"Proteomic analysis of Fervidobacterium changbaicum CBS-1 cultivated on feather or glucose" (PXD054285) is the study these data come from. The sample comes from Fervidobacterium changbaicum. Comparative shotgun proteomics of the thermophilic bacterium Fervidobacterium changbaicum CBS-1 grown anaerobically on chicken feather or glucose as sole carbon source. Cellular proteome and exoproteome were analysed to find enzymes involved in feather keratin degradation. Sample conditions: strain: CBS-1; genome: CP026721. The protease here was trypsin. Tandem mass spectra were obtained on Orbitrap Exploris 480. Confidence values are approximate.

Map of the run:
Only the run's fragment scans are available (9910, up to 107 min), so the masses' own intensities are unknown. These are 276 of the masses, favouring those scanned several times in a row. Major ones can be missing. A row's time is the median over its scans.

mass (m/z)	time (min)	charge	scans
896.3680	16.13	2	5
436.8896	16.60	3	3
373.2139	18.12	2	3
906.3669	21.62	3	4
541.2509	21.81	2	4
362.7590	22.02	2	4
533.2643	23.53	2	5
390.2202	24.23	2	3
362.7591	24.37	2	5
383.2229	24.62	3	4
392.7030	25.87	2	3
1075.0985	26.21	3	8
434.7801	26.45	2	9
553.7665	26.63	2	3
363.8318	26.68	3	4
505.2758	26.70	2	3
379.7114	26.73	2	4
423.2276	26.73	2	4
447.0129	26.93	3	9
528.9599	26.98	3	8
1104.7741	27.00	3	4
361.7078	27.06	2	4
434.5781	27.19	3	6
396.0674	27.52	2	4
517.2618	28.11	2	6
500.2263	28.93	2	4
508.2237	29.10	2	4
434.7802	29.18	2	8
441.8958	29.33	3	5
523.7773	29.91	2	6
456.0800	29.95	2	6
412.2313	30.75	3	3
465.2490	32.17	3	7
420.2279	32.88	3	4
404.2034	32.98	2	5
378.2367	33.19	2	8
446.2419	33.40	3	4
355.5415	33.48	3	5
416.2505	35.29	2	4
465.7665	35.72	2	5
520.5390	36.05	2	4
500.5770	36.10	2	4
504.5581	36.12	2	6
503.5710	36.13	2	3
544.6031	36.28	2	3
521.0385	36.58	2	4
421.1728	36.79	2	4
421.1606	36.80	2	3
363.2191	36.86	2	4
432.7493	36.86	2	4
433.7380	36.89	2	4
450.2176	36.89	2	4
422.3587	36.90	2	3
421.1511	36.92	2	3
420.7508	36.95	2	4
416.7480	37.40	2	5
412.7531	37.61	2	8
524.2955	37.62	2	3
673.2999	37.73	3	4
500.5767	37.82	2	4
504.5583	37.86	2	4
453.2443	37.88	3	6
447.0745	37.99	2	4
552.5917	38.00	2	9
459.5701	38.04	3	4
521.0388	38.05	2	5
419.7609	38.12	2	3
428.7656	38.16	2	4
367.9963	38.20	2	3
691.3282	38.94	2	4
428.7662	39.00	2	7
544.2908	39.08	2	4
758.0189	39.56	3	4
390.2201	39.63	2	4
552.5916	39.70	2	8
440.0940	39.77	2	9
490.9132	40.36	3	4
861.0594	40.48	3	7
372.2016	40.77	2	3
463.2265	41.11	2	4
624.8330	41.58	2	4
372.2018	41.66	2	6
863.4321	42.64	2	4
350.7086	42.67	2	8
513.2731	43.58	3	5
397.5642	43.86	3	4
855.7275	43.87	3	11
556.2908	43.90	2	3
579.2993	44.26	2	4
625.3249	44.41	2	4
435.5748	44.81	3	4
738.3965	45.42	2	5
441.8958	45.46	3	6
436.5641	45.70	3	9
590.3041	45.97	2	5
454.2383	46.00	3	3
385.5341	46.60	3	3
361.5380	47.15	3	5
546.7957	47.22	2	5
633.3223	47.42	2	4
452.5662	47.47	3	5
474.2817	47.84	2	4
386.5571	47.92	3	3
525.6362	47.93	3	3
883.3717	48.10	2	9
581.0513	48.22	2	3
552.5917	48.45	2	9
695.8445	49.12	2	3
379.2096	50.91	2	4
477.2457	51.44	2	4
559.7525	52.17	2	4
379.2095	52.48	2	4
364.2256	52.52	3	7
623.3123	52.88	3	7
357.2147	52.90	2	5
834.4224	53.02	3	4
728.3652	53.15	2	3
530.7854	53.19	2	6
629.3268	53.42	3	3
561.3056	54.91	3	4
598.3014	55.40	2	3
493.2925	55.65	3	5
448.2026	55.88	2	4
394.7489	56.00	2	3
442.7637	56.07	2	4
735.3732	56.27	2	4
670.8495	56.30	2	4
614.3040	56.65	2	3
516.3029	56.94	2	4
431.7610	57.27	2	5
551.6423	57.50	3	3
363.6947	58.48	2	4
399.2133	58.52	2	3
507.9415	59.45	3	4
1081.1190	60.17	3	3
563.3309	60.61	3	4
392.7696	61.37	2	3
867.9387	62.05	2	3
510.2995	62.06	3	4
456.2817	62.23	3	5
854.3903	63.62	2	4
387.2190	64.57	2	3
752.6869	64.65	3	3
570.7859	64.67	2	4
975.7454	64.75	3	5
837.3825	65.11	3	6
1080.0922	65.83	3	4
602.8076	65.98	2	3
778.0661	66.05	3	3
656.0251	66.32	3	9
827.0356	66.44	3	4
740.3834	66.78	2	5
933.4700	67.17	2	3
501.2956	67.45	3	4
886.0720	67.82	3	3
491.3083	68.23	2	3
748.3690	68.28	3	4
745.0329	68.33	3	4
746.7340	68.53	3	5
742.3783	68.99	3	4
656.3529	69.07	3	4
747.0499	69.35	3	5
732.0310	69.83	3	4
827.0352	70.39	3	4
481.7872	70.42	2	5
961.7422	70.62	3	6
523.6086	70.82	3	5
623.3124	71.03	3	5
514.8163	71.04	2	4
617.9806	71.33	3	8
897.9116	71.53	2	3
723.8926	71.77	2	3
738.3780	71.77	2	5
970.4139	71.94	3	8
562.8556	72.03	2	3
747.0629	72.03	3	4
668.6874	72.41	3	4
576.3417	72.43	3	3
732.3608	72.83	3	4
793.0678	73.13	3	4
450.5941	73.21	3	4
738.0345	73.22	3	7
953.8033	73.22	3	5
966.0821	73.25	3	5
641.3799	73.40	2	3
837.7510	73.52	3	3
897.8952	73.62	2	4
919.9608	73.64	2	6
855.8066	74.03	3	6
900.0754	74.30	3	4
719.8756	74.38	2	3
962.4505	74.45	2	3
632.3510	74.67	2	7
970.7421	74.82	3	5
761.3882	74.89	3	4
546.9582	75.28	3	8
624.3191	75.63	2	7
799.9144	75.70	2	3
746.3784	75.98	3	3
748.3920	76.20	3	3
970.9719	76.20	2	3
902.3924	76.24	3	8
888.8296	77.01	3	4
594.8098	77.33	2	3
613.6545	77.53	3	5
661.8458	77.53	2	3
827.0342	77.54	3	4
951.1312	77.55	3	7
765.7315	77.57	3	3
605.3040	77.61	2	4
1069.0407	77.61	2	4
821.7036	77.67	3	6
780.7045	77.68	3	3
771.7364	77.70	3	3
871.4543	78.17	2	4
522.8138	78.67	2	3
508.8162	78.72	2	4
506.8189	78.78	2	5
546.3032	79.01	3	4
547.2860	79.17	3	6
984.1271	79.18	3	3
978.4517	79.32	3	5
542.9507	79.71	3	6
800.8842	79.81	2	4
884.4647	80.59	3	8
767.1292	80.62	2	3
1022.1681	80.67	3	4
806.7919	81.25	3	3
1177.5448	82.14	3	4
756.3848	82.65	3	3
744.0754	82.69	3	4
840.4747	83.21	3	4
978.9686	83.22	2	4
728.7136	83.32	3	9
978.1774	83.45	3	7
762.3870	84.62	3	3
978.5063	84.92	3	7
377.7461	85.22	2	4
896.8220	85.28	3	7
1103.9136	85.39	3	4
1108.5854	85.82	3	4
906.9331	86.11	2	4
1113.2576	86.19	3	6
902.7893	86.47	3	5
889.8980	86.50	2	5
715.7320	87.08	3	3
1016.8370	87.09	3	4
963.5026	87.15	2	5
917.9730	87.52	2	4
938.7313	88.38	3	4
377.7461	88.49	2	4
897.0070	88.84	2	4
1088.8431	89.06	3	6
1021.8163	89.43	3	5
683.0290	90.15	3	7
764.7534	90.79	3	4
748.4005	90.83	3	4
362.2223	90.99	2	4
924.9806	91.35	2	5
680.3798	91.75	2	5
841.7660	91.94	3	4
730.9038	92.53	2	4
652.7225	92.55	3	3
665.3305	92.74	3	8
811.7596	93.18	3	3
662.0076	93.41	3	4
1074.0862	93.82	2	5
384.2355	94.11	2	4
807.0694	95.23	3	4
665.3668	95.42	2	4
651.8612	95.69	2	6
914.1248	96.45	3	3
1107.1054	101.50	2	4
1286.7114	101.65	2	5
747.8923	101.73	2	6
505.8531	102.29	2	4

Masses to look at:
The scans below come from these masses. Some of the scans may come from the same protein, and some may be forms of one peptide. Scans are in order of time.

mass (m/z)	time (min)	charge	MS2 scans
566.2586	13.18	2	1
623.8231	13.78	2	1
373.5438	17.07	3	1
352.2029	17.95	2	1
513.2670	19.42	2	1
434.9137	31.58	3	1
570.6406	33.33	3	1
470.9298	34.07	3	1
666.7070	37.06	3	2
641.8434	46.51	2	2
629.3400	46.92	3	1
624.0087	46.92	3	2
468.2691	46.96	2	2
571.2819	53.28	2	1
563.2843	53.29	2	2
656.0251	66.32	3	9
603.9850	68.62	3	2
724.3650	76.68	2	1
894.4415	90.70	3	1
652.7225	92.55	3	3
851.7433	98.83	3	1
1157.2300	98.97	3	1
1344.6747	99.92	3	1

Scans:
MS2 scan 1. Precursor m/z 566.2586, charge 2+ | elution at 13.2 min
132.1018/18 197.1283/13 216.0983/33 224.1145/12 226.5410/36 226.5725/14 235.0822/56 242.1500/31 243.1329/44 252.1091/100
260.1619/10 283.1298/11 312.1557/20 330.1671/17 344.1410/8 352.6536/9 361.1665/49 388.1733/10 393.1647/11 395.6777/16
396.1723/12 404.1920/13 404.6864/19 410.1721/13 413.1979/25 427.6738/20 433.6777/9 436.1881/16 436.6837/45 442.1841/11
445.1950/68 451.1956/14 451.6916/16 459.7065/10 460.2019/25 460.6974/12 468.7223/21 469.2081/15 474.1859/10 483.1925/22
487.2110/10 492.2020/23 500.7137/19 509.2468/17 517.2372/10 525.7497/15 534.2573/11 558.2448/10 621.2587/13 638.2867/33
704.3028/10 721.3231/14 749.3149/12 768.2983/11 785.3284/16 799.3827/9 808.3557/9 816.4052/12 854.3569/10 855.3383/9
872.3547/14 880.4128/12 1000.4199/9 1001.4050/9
Top hit: NHKEEM[+15.9949]SQL (confident, 99%)
Source protein: Keratin, type I cytoskeletal 9 (KRT9, P35527, Homo sapiens) (or a close relative), a common contaminant
Ion assignments:
132.1018	y1
260.1619	y2
880.4128	y7
252.1091	b2
509.2468	b4
638.2867	b5
785.3284	b6
393.1647	b6^2+
872.3547	b7
436.6837	b7^2+
1000.4199	b8
500.7137	b8^2+
242.1500	y2-H2O
243.1329	y2-NH3
330.1671	y3-NH3
235.0822	b2-NH3
621.2587	b5-NH3
721.3231	b6-CH4SO
768.2983	b6-NH3
808.3557	b7-CH4SO
854.3569	b7-H2O
855.3383	b7-NH3
427.6738	b7-H2O^2+
492.2020	b8-NH3^2+
224.1145	a2
534.2573	parent-CH4SO^2+
216.0983	int SQ

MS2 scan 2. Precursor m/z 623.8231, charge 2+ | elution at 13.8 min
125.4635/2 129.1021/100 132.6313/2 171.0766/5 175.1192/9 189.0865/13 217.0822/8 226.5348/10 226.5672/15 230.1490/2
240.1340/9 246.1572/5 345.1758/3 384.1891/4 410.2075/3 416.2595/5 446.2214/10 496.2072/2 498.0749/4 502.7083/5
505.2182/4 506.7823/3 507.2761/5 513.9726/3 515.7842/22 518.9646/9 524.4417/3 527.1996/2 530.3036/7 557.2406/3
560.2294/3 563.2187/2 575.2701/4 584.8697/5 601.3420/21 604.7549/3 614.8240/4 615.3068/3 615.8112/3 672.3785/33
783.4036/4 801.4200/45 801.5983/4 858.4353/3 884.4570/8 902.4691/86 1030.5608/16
Top hit: SEKTEAANGIAR (confident, 99%)
Source protein: Branched-chain amino acid ABC transporter substrate-binding protein (CBS1_05025, A0ABX5QS27)
Ion assignments:
175.1192	y1
246.1572	y2
416.2595	y4
530.3036	y5
601.3420	y6
672.3785	y7
801.4200	y8
902.4691	y9
1030.5608	y10
515.7842	y10^2+
217.0822	b2
345.1758	b3
446.2214	b4
575.2701	b5
783.4036	y8-H2O
884.4570	y9-H2O
506.7823	y10-H2O^2+
507.2761	y10-NH3^2+
189.0865	a2
614.8240	parent-H2O^2+
615.3068	parent-NH3^2+
230.1490	int KT
615.8112	parent-NH3^2+ isotope

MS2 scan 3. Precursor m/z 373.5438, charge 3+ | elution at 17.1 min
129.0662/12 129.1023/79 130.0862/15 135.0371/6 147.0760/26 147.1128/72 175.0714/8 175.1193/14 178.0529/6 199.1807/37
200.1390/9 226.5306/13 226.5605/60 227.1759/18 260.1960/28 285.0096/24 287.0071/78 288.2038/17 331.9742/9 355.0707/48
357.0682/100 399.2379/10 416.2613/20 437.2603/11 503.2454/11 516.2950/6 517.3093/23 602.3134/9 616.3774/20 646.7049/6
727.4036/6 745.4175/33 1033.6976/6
Top hit: SSAKEVTQLR (confident, 99%)
Source protein: Keratin, type I cytoskeletal 9 (KRT9, P35527, Homo sapiens) (or a close relative), a common contaminant
Ion assignments:
175.1193	y1
288.2038	y2
416.2613	y3
517.3093	y4
616.3774	y5
745.4175	y6
437.2603	y7^2+
516.2950	y9^2+
175.0714	b2
503.2454	b5
602.3134	b6
399.2379	y3-NH3
727.4036	y6-H2O
147.0760	a2

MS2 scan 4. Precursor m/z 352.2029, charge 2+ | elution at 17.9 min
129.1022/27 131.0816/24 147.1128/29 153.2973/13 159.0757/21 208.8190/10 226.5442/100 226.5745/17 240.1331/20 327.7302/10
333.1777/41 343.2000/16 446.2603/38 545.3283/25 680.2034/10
Top hit: GTVLGEK (probable, 85%)
Source protein: Branched-chain amino acid ABC transporter substrate-binding protein (CBS1_05025, A0ABX5QS27)
Ion assignments:
147.1128	y1
333.1777	y3
446.2603	y4
545.3283	y5
159.0757	b2
129.1022	y1-H2O
240.1331	b3-H2O
131.0816	a2
343.2000	parent-H2O^2+

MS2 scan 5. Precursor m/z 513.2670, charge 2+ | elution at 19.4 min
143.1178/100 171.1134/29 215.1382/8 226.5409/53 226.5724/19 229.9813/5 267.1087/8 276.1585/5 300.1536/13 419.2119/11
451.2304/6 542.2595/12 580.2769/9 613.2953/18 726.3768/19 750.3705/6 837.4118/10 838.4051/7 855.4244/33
Top hit: GIELAHEEK (confident, 99%)
Source protein: Branched-chain amino acid ABC transporter substrate-binding protein (CBS1_05025, A0ABX5QS27)
Ion assignments:
276.1585	y2
542.2595	y4
613.2953	y5
726.3768	y6
855.4244	y7
171.1134	b2
300.1536	b3
750.3705	b7
837.4118	y7-H2O
838.4051	y7-NH3
419.2119	y7-H2O^2+
143.1178	a2
267.1087	int HE
451.2304	int ELAH

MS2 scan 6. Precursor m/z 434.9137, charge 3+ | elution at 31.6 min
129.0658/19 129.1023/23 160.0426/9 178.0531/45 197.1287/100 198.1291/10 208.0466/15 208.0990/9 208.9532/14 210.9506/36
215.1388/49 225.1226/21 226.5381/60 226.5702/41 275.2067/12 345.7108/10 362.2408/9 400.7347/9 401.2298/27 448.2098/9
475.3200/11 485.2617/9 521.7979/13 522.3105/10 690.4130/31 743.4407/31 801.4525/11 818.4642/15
Top hit: EIELQSQLSKK (confident, 99%)
Source protein: Keratin, type I cytoskeletal 9 (KRT9, P35527, Homo sapiens) (or a close relative), a common contaminant
Ion assignments:
275.2067	y2
362.2408	y3
475.3200	y4
690.4130	y6
345.7108	y6^2+
818.4642	y7
485.2617	b4
129.1023	y1-H2O
801.4525	y7-NH3
400.7347	y7-H2O^2+
401.2298	y7-NH3^2+
521.7979	y9-H2O^2+
225.1226	b2-H2O
215.1388	a2

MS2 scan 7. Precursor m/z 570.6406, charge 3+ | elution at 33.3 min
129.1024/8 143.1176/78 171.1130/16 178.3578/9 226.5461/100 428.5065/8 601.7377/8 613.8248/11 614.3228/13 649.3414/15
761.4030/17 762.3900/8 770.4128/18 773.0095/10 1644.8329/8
Top hit: GIELAHEEKGTVLGEK (possible, 60%)
Source protein: Branched-chain amino acid ABC transporter substrate-binding protein (CBS1_05025, A0ABX5QS27), if the peptide is right
Ion assignments:
613.8248	y11^2+
649.3414	y12^2+
770.4128	y14^2+
171.1130	b2
129.1024	y1-H2O
761.4030	y14-H2O^2+
143.1176	a2
614.3228	y11^2+ isotope

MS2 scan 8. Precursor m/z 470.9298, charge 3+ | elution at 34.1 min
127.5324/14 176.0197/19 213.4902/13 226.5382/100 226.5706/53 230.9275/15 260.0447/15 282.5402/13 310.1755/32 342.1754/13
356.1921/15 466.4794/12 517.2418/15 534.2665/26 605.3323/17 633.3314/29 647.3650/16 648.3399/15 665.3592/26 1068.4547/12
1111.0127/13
Top hit: KYGGQVLQVQYK (probable, 90%)
Source protein: Branched-chain amino acid ABC transporter substrate-binding protein (CBS1_05025, A0ABX5QS27)
Ion assignments:
310.1755	y2
665.3592	y5
534.2665	b5
633.3314	b6
648.3399	y5-NH3
517.2418	b5-NH3
342.1754	int GGQV
356.1921	int QVQ

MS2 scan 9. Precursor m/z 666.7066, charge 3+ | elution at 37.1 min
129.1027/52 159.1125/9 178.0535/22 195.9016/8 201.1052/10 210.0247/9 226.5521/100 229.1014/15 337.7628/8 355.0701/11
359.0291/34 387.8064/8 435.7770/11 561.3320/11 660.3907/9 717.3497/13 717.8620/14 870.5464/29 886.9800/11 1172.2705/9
Top hit: KVPMVSPSSTNPLVTQGKK (possible, 50%) or KVPM[+15.9949]VSPASTNPLVTQGKK (unlikely, 5%)
More than one peptide fits the precursor and some of the fragments.
Source protein: Branched-chain amino acid ABC transporter substrate-binding protein (CBS1_05025, A0ABX5QS27), if the peptide is right
Ion assignments for the leading candidate:
561.3320	y5
870.5464	y8
435.7770	y8^2+
129.1027	y1-H2O

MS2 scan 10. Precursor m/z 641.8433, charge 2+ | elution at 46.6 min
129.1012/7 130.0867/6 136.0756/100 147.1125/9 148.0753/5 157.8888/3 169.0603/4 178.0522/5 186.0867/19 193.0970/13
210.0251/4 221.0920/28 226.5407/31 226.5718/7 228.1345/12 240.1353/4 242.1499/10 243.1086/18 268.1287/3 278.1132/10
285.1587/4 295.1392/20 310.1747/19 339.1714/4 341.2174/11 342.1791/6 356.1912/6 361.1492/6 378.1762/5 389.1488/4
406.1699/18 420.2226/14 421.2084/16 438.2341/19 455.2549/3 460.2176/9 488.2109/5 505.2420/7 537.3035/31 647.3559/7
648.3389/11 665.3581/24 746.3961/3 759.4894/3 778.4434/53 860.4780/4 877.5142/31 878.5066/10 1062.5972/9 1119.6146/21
Compared with scan 8, this peptide measures about 128.10 Da lighter. Shared peaks include that scan's y2 and y5. Moved by the same mass: scan 8's b5 to 406.1699 (b4 here), b6 to 505.2420 (b5 here).
Top hit: YGGQVLQVQYK (confident, 99%)
Source protein: Branched-chain amino acid ABC transporter substrate-binding protein (CBS1_05025, A0ABX5QS27)
Ion assignments:
147.1125	y1
310.1747	y2
438.2341	y3
537.3035	y4
665.3581	y5
778.4434	y6
877.5142	y7
1062.5972	y9
1119.6146	y10
221.0920	b2
278.1132	b3
406.1699	b4
505.2420	b5
129.1012	y1-H2O
130.0867	y1-NH3
420.2226	y3-H2O
421.2084	y3-NH3
648.3389	y5-NH3
860.4780	y7-NH3
389.1488	b4-NH3
488.2109	b5-NH3
193.0970	a2
378.1762	a4
186.0867	int GQ
228.1345	int QV
242.1499	int LQ
243.1086	int GGQ
341.2174	int QVL
342.1791	int GGQV
356.1912	int QVQ
136.0756	immonium Y

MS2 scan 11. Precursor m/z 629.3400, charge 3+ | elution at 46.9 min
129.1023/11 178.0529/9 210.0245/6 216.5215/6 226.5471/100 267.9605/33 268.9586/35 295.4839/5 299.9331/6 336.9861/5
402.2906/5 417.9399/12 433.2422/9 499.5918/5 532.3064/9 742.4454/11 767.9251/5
Top hit: KVPM[+15.9949]VSPSSTNPLVTQGK (possible, 60%)
Source protein: Branched-chain amino acid ABC transporter substrate-binding protein (CBS1_05025, A0ABX5QS27), if the peptide is right
Ion assignments:
433.2422	y4
532.3064	y5
742.4454	y7
129.1023	y1-H2O

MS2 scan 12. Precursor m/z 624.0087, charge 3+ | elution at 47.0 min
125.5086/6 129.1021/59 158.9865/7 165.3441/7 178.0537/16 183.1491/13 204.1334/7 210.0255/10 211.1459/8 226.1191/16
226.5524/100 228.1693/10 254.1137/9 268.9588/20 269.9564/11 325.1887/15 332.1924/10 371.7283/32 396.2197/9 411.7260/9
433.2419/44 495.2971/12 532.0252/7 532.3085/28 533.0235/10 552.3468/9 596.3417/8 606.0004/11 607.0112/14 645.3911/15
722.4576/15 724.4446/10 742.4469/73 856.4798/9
Top hit: KVPMVSPSSTNPLVTQGK (probable, 85%) or KVPM[+15.9949]VSPASTNPLVTQGK (unlikely, 5%)
More than one peptide fits the precursor and some of the fragments.
Source protein: Branched-chain amino acid ABC transporter substrate-binding protein (CBS1_05025, A0ABX5QS27)
Ion assignments for the leading candidate:
204.1334	y2
332.1924	y3
433.2419	y4
532.3085	y5
645.3911	y6
742.4469	y7
371.7283	y7^2+
856.4798	y8
228.1693	b2
129.1021	y1-H2O
724.4446	y7-H2O
211.1459	b2-NH3
325.1887	int NPL
596.3417	int PLVTQG

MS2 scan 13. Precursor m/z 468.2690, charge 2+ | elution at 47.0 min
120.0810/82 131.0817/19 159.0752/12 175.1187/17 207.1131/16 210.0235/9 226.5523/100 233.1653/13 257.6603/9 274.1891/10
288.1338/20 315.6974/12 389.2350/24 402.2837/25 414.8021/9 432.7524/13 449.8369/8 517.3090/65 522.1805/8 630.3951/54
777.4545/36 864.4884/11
Top hit: ASDKFIVR (possible, 60%)
Ion assignments:
175.1187	y1
274.1891	y2
777.4545	y6
389.2350	y6^2+
864.4884	y7
432.7524	y7^2+
159.0752	b2
517.3090	y4-NH3
131.0817	a2
120.0810	immonium F

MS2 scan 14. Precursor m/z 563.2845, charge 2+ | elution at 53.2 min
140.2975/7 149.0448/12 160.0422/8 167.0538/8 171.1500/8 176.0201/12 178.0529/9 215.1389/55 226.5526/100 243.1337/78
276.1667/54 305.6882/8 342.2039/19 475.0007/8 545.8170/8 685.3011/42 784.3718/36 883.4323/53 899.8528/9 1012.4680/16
Top hit: IEVVYMDTR (confident, 99%)
Source protein: Branched-chain amino acid ABC transporter substrate-binding protein (CBS1_05025, A0ABX5QS27)
Ion assignments:
276.1667	y2
685.3011	y5
784.3718	y6
883.4323	y7
1012.4680	y8
243.1337	b2
342.2039	b3
215.1389	a2

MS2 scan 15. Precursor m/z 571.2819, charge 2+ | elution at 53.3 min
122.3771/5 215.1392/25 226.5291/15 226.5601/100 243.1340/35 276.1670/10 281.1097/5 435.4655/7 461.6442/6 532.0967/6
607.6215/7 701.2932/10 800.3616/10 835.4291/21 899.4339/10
Relative to scan 14, this peptide measures about 15.99 Da heavier. Shared peaks include scan 14's b2 and y2. Shifted by that mass: that scan's y5 to 701.2932, y6 to 800.3616, y7 to 899.4339.
Top hit: IEVVYM[+15.9949]DTR (confident, 99%)
Source protein: Branched-chain amino acid ABC transporter substrate-binding protein (CBS1_05025, A0ABX5QS27)
Ion assignments:
276.1670	y2
701.2932	y5
800.3616	y6
899.4339	y7
243.1340	b2
835.4291	y7-CH4SO
215.1392	a2

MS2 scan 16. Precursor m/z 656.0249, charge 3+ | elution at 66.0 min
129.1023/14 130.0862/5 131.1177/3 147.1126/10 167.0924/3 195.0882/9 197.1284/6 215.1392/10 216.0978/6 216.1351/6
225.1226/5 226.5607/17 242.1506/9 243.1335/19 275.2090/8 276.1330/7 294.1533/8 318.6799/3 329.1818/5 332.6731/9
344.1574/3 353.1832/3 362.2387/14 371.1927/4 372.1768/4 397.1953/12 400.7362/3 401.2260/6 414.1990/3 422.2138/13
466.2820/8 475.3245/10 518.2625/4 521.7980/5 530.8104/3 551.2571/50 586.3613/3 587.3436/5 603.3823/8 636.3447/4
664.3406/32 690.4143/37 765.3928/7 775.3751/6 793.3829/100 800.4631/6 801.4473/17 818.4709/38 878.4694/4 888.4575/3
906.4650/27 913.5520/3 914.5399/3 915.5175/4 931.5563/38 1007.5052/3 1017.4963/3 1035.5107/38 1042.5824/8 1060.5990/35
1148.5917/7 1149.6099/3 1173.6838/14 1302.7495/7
Relative to scan 6, this peptide measures about 663.33 Da heavier. Recurring here: that scan's y2, y3, y4, y6 and y7. Moved by the same mass: scan 6's b4 to 1148.5917 (b10 here).
Top hit: HGVQELEIELQSQLSKK (confident, 99%)
Source protein: Keratin, type I cytoskeletal 9 (KRT9, P35527, Homo sapiens) (or a close relative), a common contaminant
Ion assignments:
147.1126	y1
275.2090	y2
362.2387	y3
475.3245	y4
603.3823	y5
690.4143	y6
818.4709	y7
931.5563	y8
466.2820	y8^2+
1060.5990	y9
530.8104	y9^2+
1173.6838	y10
587.3436	y10^2+
195.0882	b2
294.1533	b3
422.2138	b4
551.2571	b5
276.1330	b5^2+
664.3406	b6
332.6731	b6^2+
793.3829	b7
397.1953	b7^2+
906.4650	b8
1035.5107	b9
518.2625	b9^2+
1148.5917	b10
129.1023	y1-H2O
130.0862	y1-NH3
586.3613	y5-NH3
800.4631	y7-H2O
801.4473	y7-NH3
400.7362	y7-H2O^2+
401.2260	y7-NH3^2+
913.5520	y8-H2O
914.5399	y8-NH3
1042.5824	y9-H2O
521.7980	y9-H2O^2+
775.3751	b7-H2O
888.4575	b8-H2O
1017.4963	b9-H2O
167.0924	a2
636.3447	a6
765.3928	a7
878.4694	a8
215.1392	int EL-CO
216.0978	int QS
216.1351	int SK
225.1226	int EL-H2O
242.1506	int LQ
243.1335	int EL
329.1818	int LQS
344.1574	int QSQ
353.1832	int QEL-H2O
371.1927	int QEL
372.1768	int ELE
414.1990	int GVQE

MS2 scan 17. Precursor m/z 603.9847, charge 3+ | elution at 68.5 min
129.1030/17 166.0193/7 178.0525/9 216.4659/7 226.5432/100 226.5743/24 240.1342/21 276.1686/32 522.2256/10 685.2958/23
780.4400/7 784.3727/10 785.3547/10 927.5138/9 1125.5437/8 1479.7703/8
Against scan 14, the neutral mass is about 684.38 Da heavier. The peaks in common include that scan's y2, y5 and y6. Moved by the same mass: scan 14's b2 to 927.5138 (b9 here).
Top hit: GTVLGEKIEVVYMDTR (probable, 90%)
Source protein: Branched-chain amino acid ABC transporter substrate-binding protein (CBS1_05025, A0ABX5QS27)
Ion assignments:
276.1686	y2
522.2256	y4
685.2958	y5
784.3727	y6
1125.5437	y9
927.5138	b9
240.1342	b3-H2O

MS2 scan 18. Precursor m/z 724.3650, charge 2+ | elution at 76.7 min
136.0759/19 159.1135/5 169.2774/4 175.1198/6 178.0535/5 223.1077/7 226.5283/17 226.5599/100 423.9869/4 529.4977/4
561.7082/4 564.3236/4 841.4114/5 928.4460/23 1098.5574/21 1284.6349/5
Top hit: YSVGLSNYFIER (confident, 99%)
Source protein: Branched-chain amino acid ABC transporter substrate-binding protein (CBS1_05025, A0ABX5QS27)
Ion assignments:
175.1198	y1
564.3236	y4
841.4114	y6
928.4460	y7
1098.5574	y9
1284.6349	y11
223.1077	a2
136.0759	immonium Y

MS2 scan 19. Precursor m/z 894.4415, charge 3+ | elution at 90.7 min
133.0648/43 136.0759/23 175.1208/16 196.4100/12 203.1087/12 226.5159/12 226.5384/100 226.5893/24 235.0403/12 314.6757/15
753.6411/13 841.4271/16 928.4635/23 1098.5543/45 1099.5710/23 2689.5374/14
Relative to scan 18, this peptide measures about 1233.59 Da heavier. Shared peaks include scan 18's y1, y6, y7 and y9.
Top hit: KATVFTDVEQDYSVGLSNYFIER (possible, 60%)
Source protein: Branched-chain amino acid ABC transporter substrate-binding protein (CBS1_05025, A0ABX5QS27), if the peptide is right
Ion assignments:
175.1208	y1
841.4271	y6
928.4635	y7
1098.5543	y9
136.0759	immonium Y

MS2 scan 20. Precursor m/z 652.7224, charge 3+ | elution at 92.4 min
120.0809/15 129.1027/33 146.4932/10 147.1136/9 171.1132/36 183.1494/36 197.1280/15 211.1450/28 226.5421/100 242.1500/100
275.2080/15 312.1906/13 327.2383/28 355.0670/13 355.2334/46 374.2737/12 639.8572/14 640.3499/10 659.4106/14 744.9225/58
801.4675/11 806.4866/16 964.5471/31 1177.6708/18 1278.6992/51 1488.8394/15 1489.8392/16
Top hit: IGALLPLTGGVSAFGDLVKK (confident, 99%)
Source protein: Branched-chain amino acid ABC transporter substrate-binding protein (CBS1_05025, A0ABX5QS27)
Ion assignments:
147.1136	y1
275.2080	y2
374.2737	y3
659.4106	y6
806.4866	y7
964.5471	y9
1177.6708	y12
1278.6992	y13
639.8572	y13^2+
1488.8394	y15
744.9225	y15^2+
801.4675	y16^2+
171.1132	b2
242.1500	b3
355.2334	b4
129.1027	y1-H2O
327.2383	a4
183.1494	int LP-CO
211.1450	int LP
312.1906	int PLT
120.0809	immonium F
1489.8392	y15 isotope

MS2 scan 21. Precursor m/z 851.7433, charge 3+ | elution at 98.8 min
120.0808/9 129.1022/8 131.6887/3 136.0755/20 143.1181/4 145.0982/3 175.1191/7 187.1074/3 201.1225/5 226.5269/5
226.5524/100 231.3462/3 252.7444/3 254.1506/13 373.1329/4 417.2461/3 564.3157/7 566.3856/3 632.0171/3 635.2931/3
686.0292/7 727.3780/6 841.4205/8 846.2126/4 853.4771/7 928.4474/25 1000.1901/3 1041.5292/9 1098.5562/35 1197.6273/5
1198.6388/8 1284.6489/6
Against scan 18, the neutral mass is about 1105.49 Da heavier. The peaks in common include that scan's y1, y4, y6, y7, y9 and y11.
Top hit: ATVFTDVEQDYSVGLSNYFIER (confident, 99%)
Source protein: Branched-chain amino acid ABC transporter substrate-binding protein (CBS1_05025, A0ABX5QS27)
Ion assignments:
175.1191	y1
417.2461	y3
564.3157	y4
727.3780	y5
841.4205	y6
928.4474	y7
1041.5292	y8
1098.5562	y9
1197.6273	y10
1284.6489	y11
254.1506	b3-H2O
145.0982	a2
187.1074	int SV
201.1225	int TV
373.1329	int EQD
120.0808	immonium F
136.0755	immonium Y

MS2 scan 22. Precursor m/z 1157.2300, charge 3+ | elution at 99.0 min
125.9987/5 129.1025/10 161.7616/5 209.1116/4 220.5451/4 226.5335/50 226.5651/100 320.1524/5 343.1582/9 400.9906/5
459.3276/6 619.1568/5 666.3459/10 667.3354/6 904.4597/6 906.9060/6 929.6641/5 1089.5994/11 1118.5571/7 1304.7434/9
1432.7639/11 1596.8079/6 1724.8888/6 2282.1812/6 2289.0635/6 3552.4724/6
Top hit: [-17.0265]-QVLDNLTMEKSDLEM[+15.9949]QYETLQEELMALKK (unlikely, 30%) or [-17.0265]-QVLDNLTM[+15.9949]EKSDLEMQYETLQEELMALKK (unlikely, 30%)
The doubt is over which residue is modified.
Source protein: Keratin, type I cytoskeletal 9 (KRT9, P35527, Homo sapiens) (or a close relative), a common contaminant, if the peptide is right
Ion assignments for the leading candidate:
459.3276	y4
1089.5994	y9
1432.7639	y12
666.3459	b6
129.1025	y1-H2O

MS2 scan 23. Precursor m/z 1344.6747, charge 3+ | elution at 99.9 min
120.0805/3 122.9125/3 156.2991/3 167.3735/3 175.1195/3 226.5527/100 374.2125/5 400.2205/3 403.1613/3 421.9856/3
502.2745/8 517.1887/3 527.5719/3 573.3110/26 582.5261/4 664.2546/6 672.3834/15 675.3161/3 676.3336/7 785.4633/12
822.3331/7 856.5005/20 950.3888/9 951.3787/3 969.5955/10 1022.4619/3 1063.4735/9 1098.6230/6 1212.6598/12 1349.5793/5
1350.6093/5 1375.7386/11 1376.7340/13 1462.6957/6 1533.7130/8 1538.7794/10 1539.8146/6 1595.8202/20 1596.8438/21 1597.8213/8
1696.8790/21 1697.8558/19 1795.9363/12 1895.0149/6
Top hit: SGDQEFSAQLSQALAFGSEAIVVTGYYNEIALVAQQAR (confident, 99%)
Source protein: Branched-chain amino acid ABC transporter substrate-binding protein (CBS1_05025, A0ABX5QS27)
Ion assignments:
175.1195	y1
374.2125	y3
502.2745	y4
573.3110	y5
672.3834	y6
785.4633	y7
856.5005	y8
969.5955	y9
1098.6230	y10
1212.6598	y11
1375.7386	y12
1538.7794	y13
1595.8202	y14
1696.8790	y15
1795.9363	y16
1895.0149	y17
517.1887	b5
664.2546	b6
822.3331	b8
950.3888	b9
1063.4735	b10
1349.5793	b13
1462.6957	b14
1533.7130	b15
1596.8438	y30-H2O^2+
400.2205	int SAQL
120.0805	immonium F
1376.7340	y12 isotope

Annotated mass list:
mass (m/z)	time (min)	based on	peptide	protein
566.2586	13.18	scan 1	NHKEEM[+15.9949]SQL	KRT9 of Homo sapiens (or a close relative), a contaminant
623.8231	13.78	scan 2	SEKTEAANGIAR	Branched-chain amino acid ABC transporter substrate-binding protein (A0ABX5QS27)
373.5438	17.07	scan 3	SSAKEVTQLR	KRT9 of Homo sapiens (or a close relative), a contaminant
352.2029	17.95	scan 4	GTVLGEK	Branched-chain amino acid ABC transporter substrate-binding protein (A0ABX5QS27)
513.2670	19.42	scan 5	GIELAHEEK	Branched-chain amino acid ABC transporter substrate-binding protein (A0ABX5QS27)
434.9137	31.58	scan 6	EIELQSQLSKK	KRT9 of Homo sapiens (or a close relative), a contaminant
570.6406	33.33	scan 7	GIELAHEEKGTVLGEK (uncertain)	Branched-chain amino acid ABC transporter substrate-binding protein (A0ABX5QS27), if the peptide is right
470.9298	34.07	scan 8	KYGGQVLQVQYK	Branched-chain amino acid ABC transporter substrate-binding protein (A0ABX5QS27)
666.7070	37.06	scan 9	KVPMVSPSSTNPLVTQGKK (uncertain)	Branched-chain amino acid ABC transporter substrate-binding protein (A0ABX5QS27), if the peptide is right
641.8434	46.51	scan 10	YGGQVLQVQYK	Branched-chain amino acid ABC transporter substrate-binding protein (A0ABX5QS27)
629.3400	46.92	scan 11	KVPM[+15.9949]VSPSSTNPLVTQGK (uncertain)	Branched-chain amino acid ABC transporter substrate-binding protein (A0ABX5QS27), if the peptide is right
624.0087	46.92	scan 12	KVPMVSPSSTNPLVTQGK	Branched-chain amino acid ABC transporter substrate-binding protein (A0ABX5QS27)
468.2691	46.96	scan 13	ASDKFIVR (uncertain)	-
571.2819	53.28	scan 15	IEVVYM[+15.9949]DTR	Branched-chain amino acid ABC transporter substrate-binding protein (A0ABX5QS27)
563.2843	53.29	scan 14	IEVVYMDTR	Branched-chain amino acid ABC transporter substrate-binding protein (A0ABX5QS27)
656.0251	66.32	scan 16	HGVQELEIELQSQLSKK	KRT9 of Homo sapiens (or a close relative), a contaminant
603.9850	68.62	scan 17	GTVLGEKIEVVYMDTR	Branched-chain amino acid ABC transporter substrate-binding protein (A0ABX5QS27)
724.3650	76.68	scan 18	YSVGLSNYFIER	Branched-chain amino acid ABC transporter substrate-binding protein (A0ABX5QS27)
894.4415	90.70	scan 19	KATVFTDVEQDYSVGLSNYFIER (uncertain)	Branched-chain amino acid ABC transporter substrate-binding protein (A0ABX5QS27), if the peptide is right
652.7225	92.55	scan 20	IGALLPLTGGVSAFGDLVKK	Branched-chain amino acid ABC transporter substrate-binding protein (A0ABX5QS27)
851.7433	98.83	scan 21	ATVFTDVEQDYSVGLSNYFIER	Branched-chain amino acid ABC transporter substrate-binding protein (A0ABX5QS27)
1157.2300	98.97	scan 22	[-17.0265]-QVLDNLTMEKSDLEM[+15.9949]QYETLQEELMALKK (only a guess)	KRT9 of Homo sapiens (or a close relative), a contaminant, if the peptide is right
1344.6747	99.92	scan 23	SGDQEFSAQLSQALAFGSEAIVVTGYYNEIALVAQQAR	Branched-chain amino acid ABC transporter substrate-binding protein (A0ABX5QS27)

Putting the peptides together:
- Scans 1, 3, 6 and 16: 4 peptides of Keratin, type I cytoskeletal 9 (KRT9, P35527, Homo sapiens), a common contaminant. These scans cover residues 291-299 and 365-391 of its 623 residues. Scan 22 may belong here too.
- Scans 2, 4, 5, 8, 10, 12, 14, 15, 17, 18, 20, 21 and 23: 12 peptides of Branched-chain amino acid ABC transporter substrate-binding protein (CBS1_05025, A0ABX5QS27). These scans cover residues 25-81, 111-128, 158-179 and 182-231 of its 372 residues. Scans 7, 9, 11 and 19 may belong here too.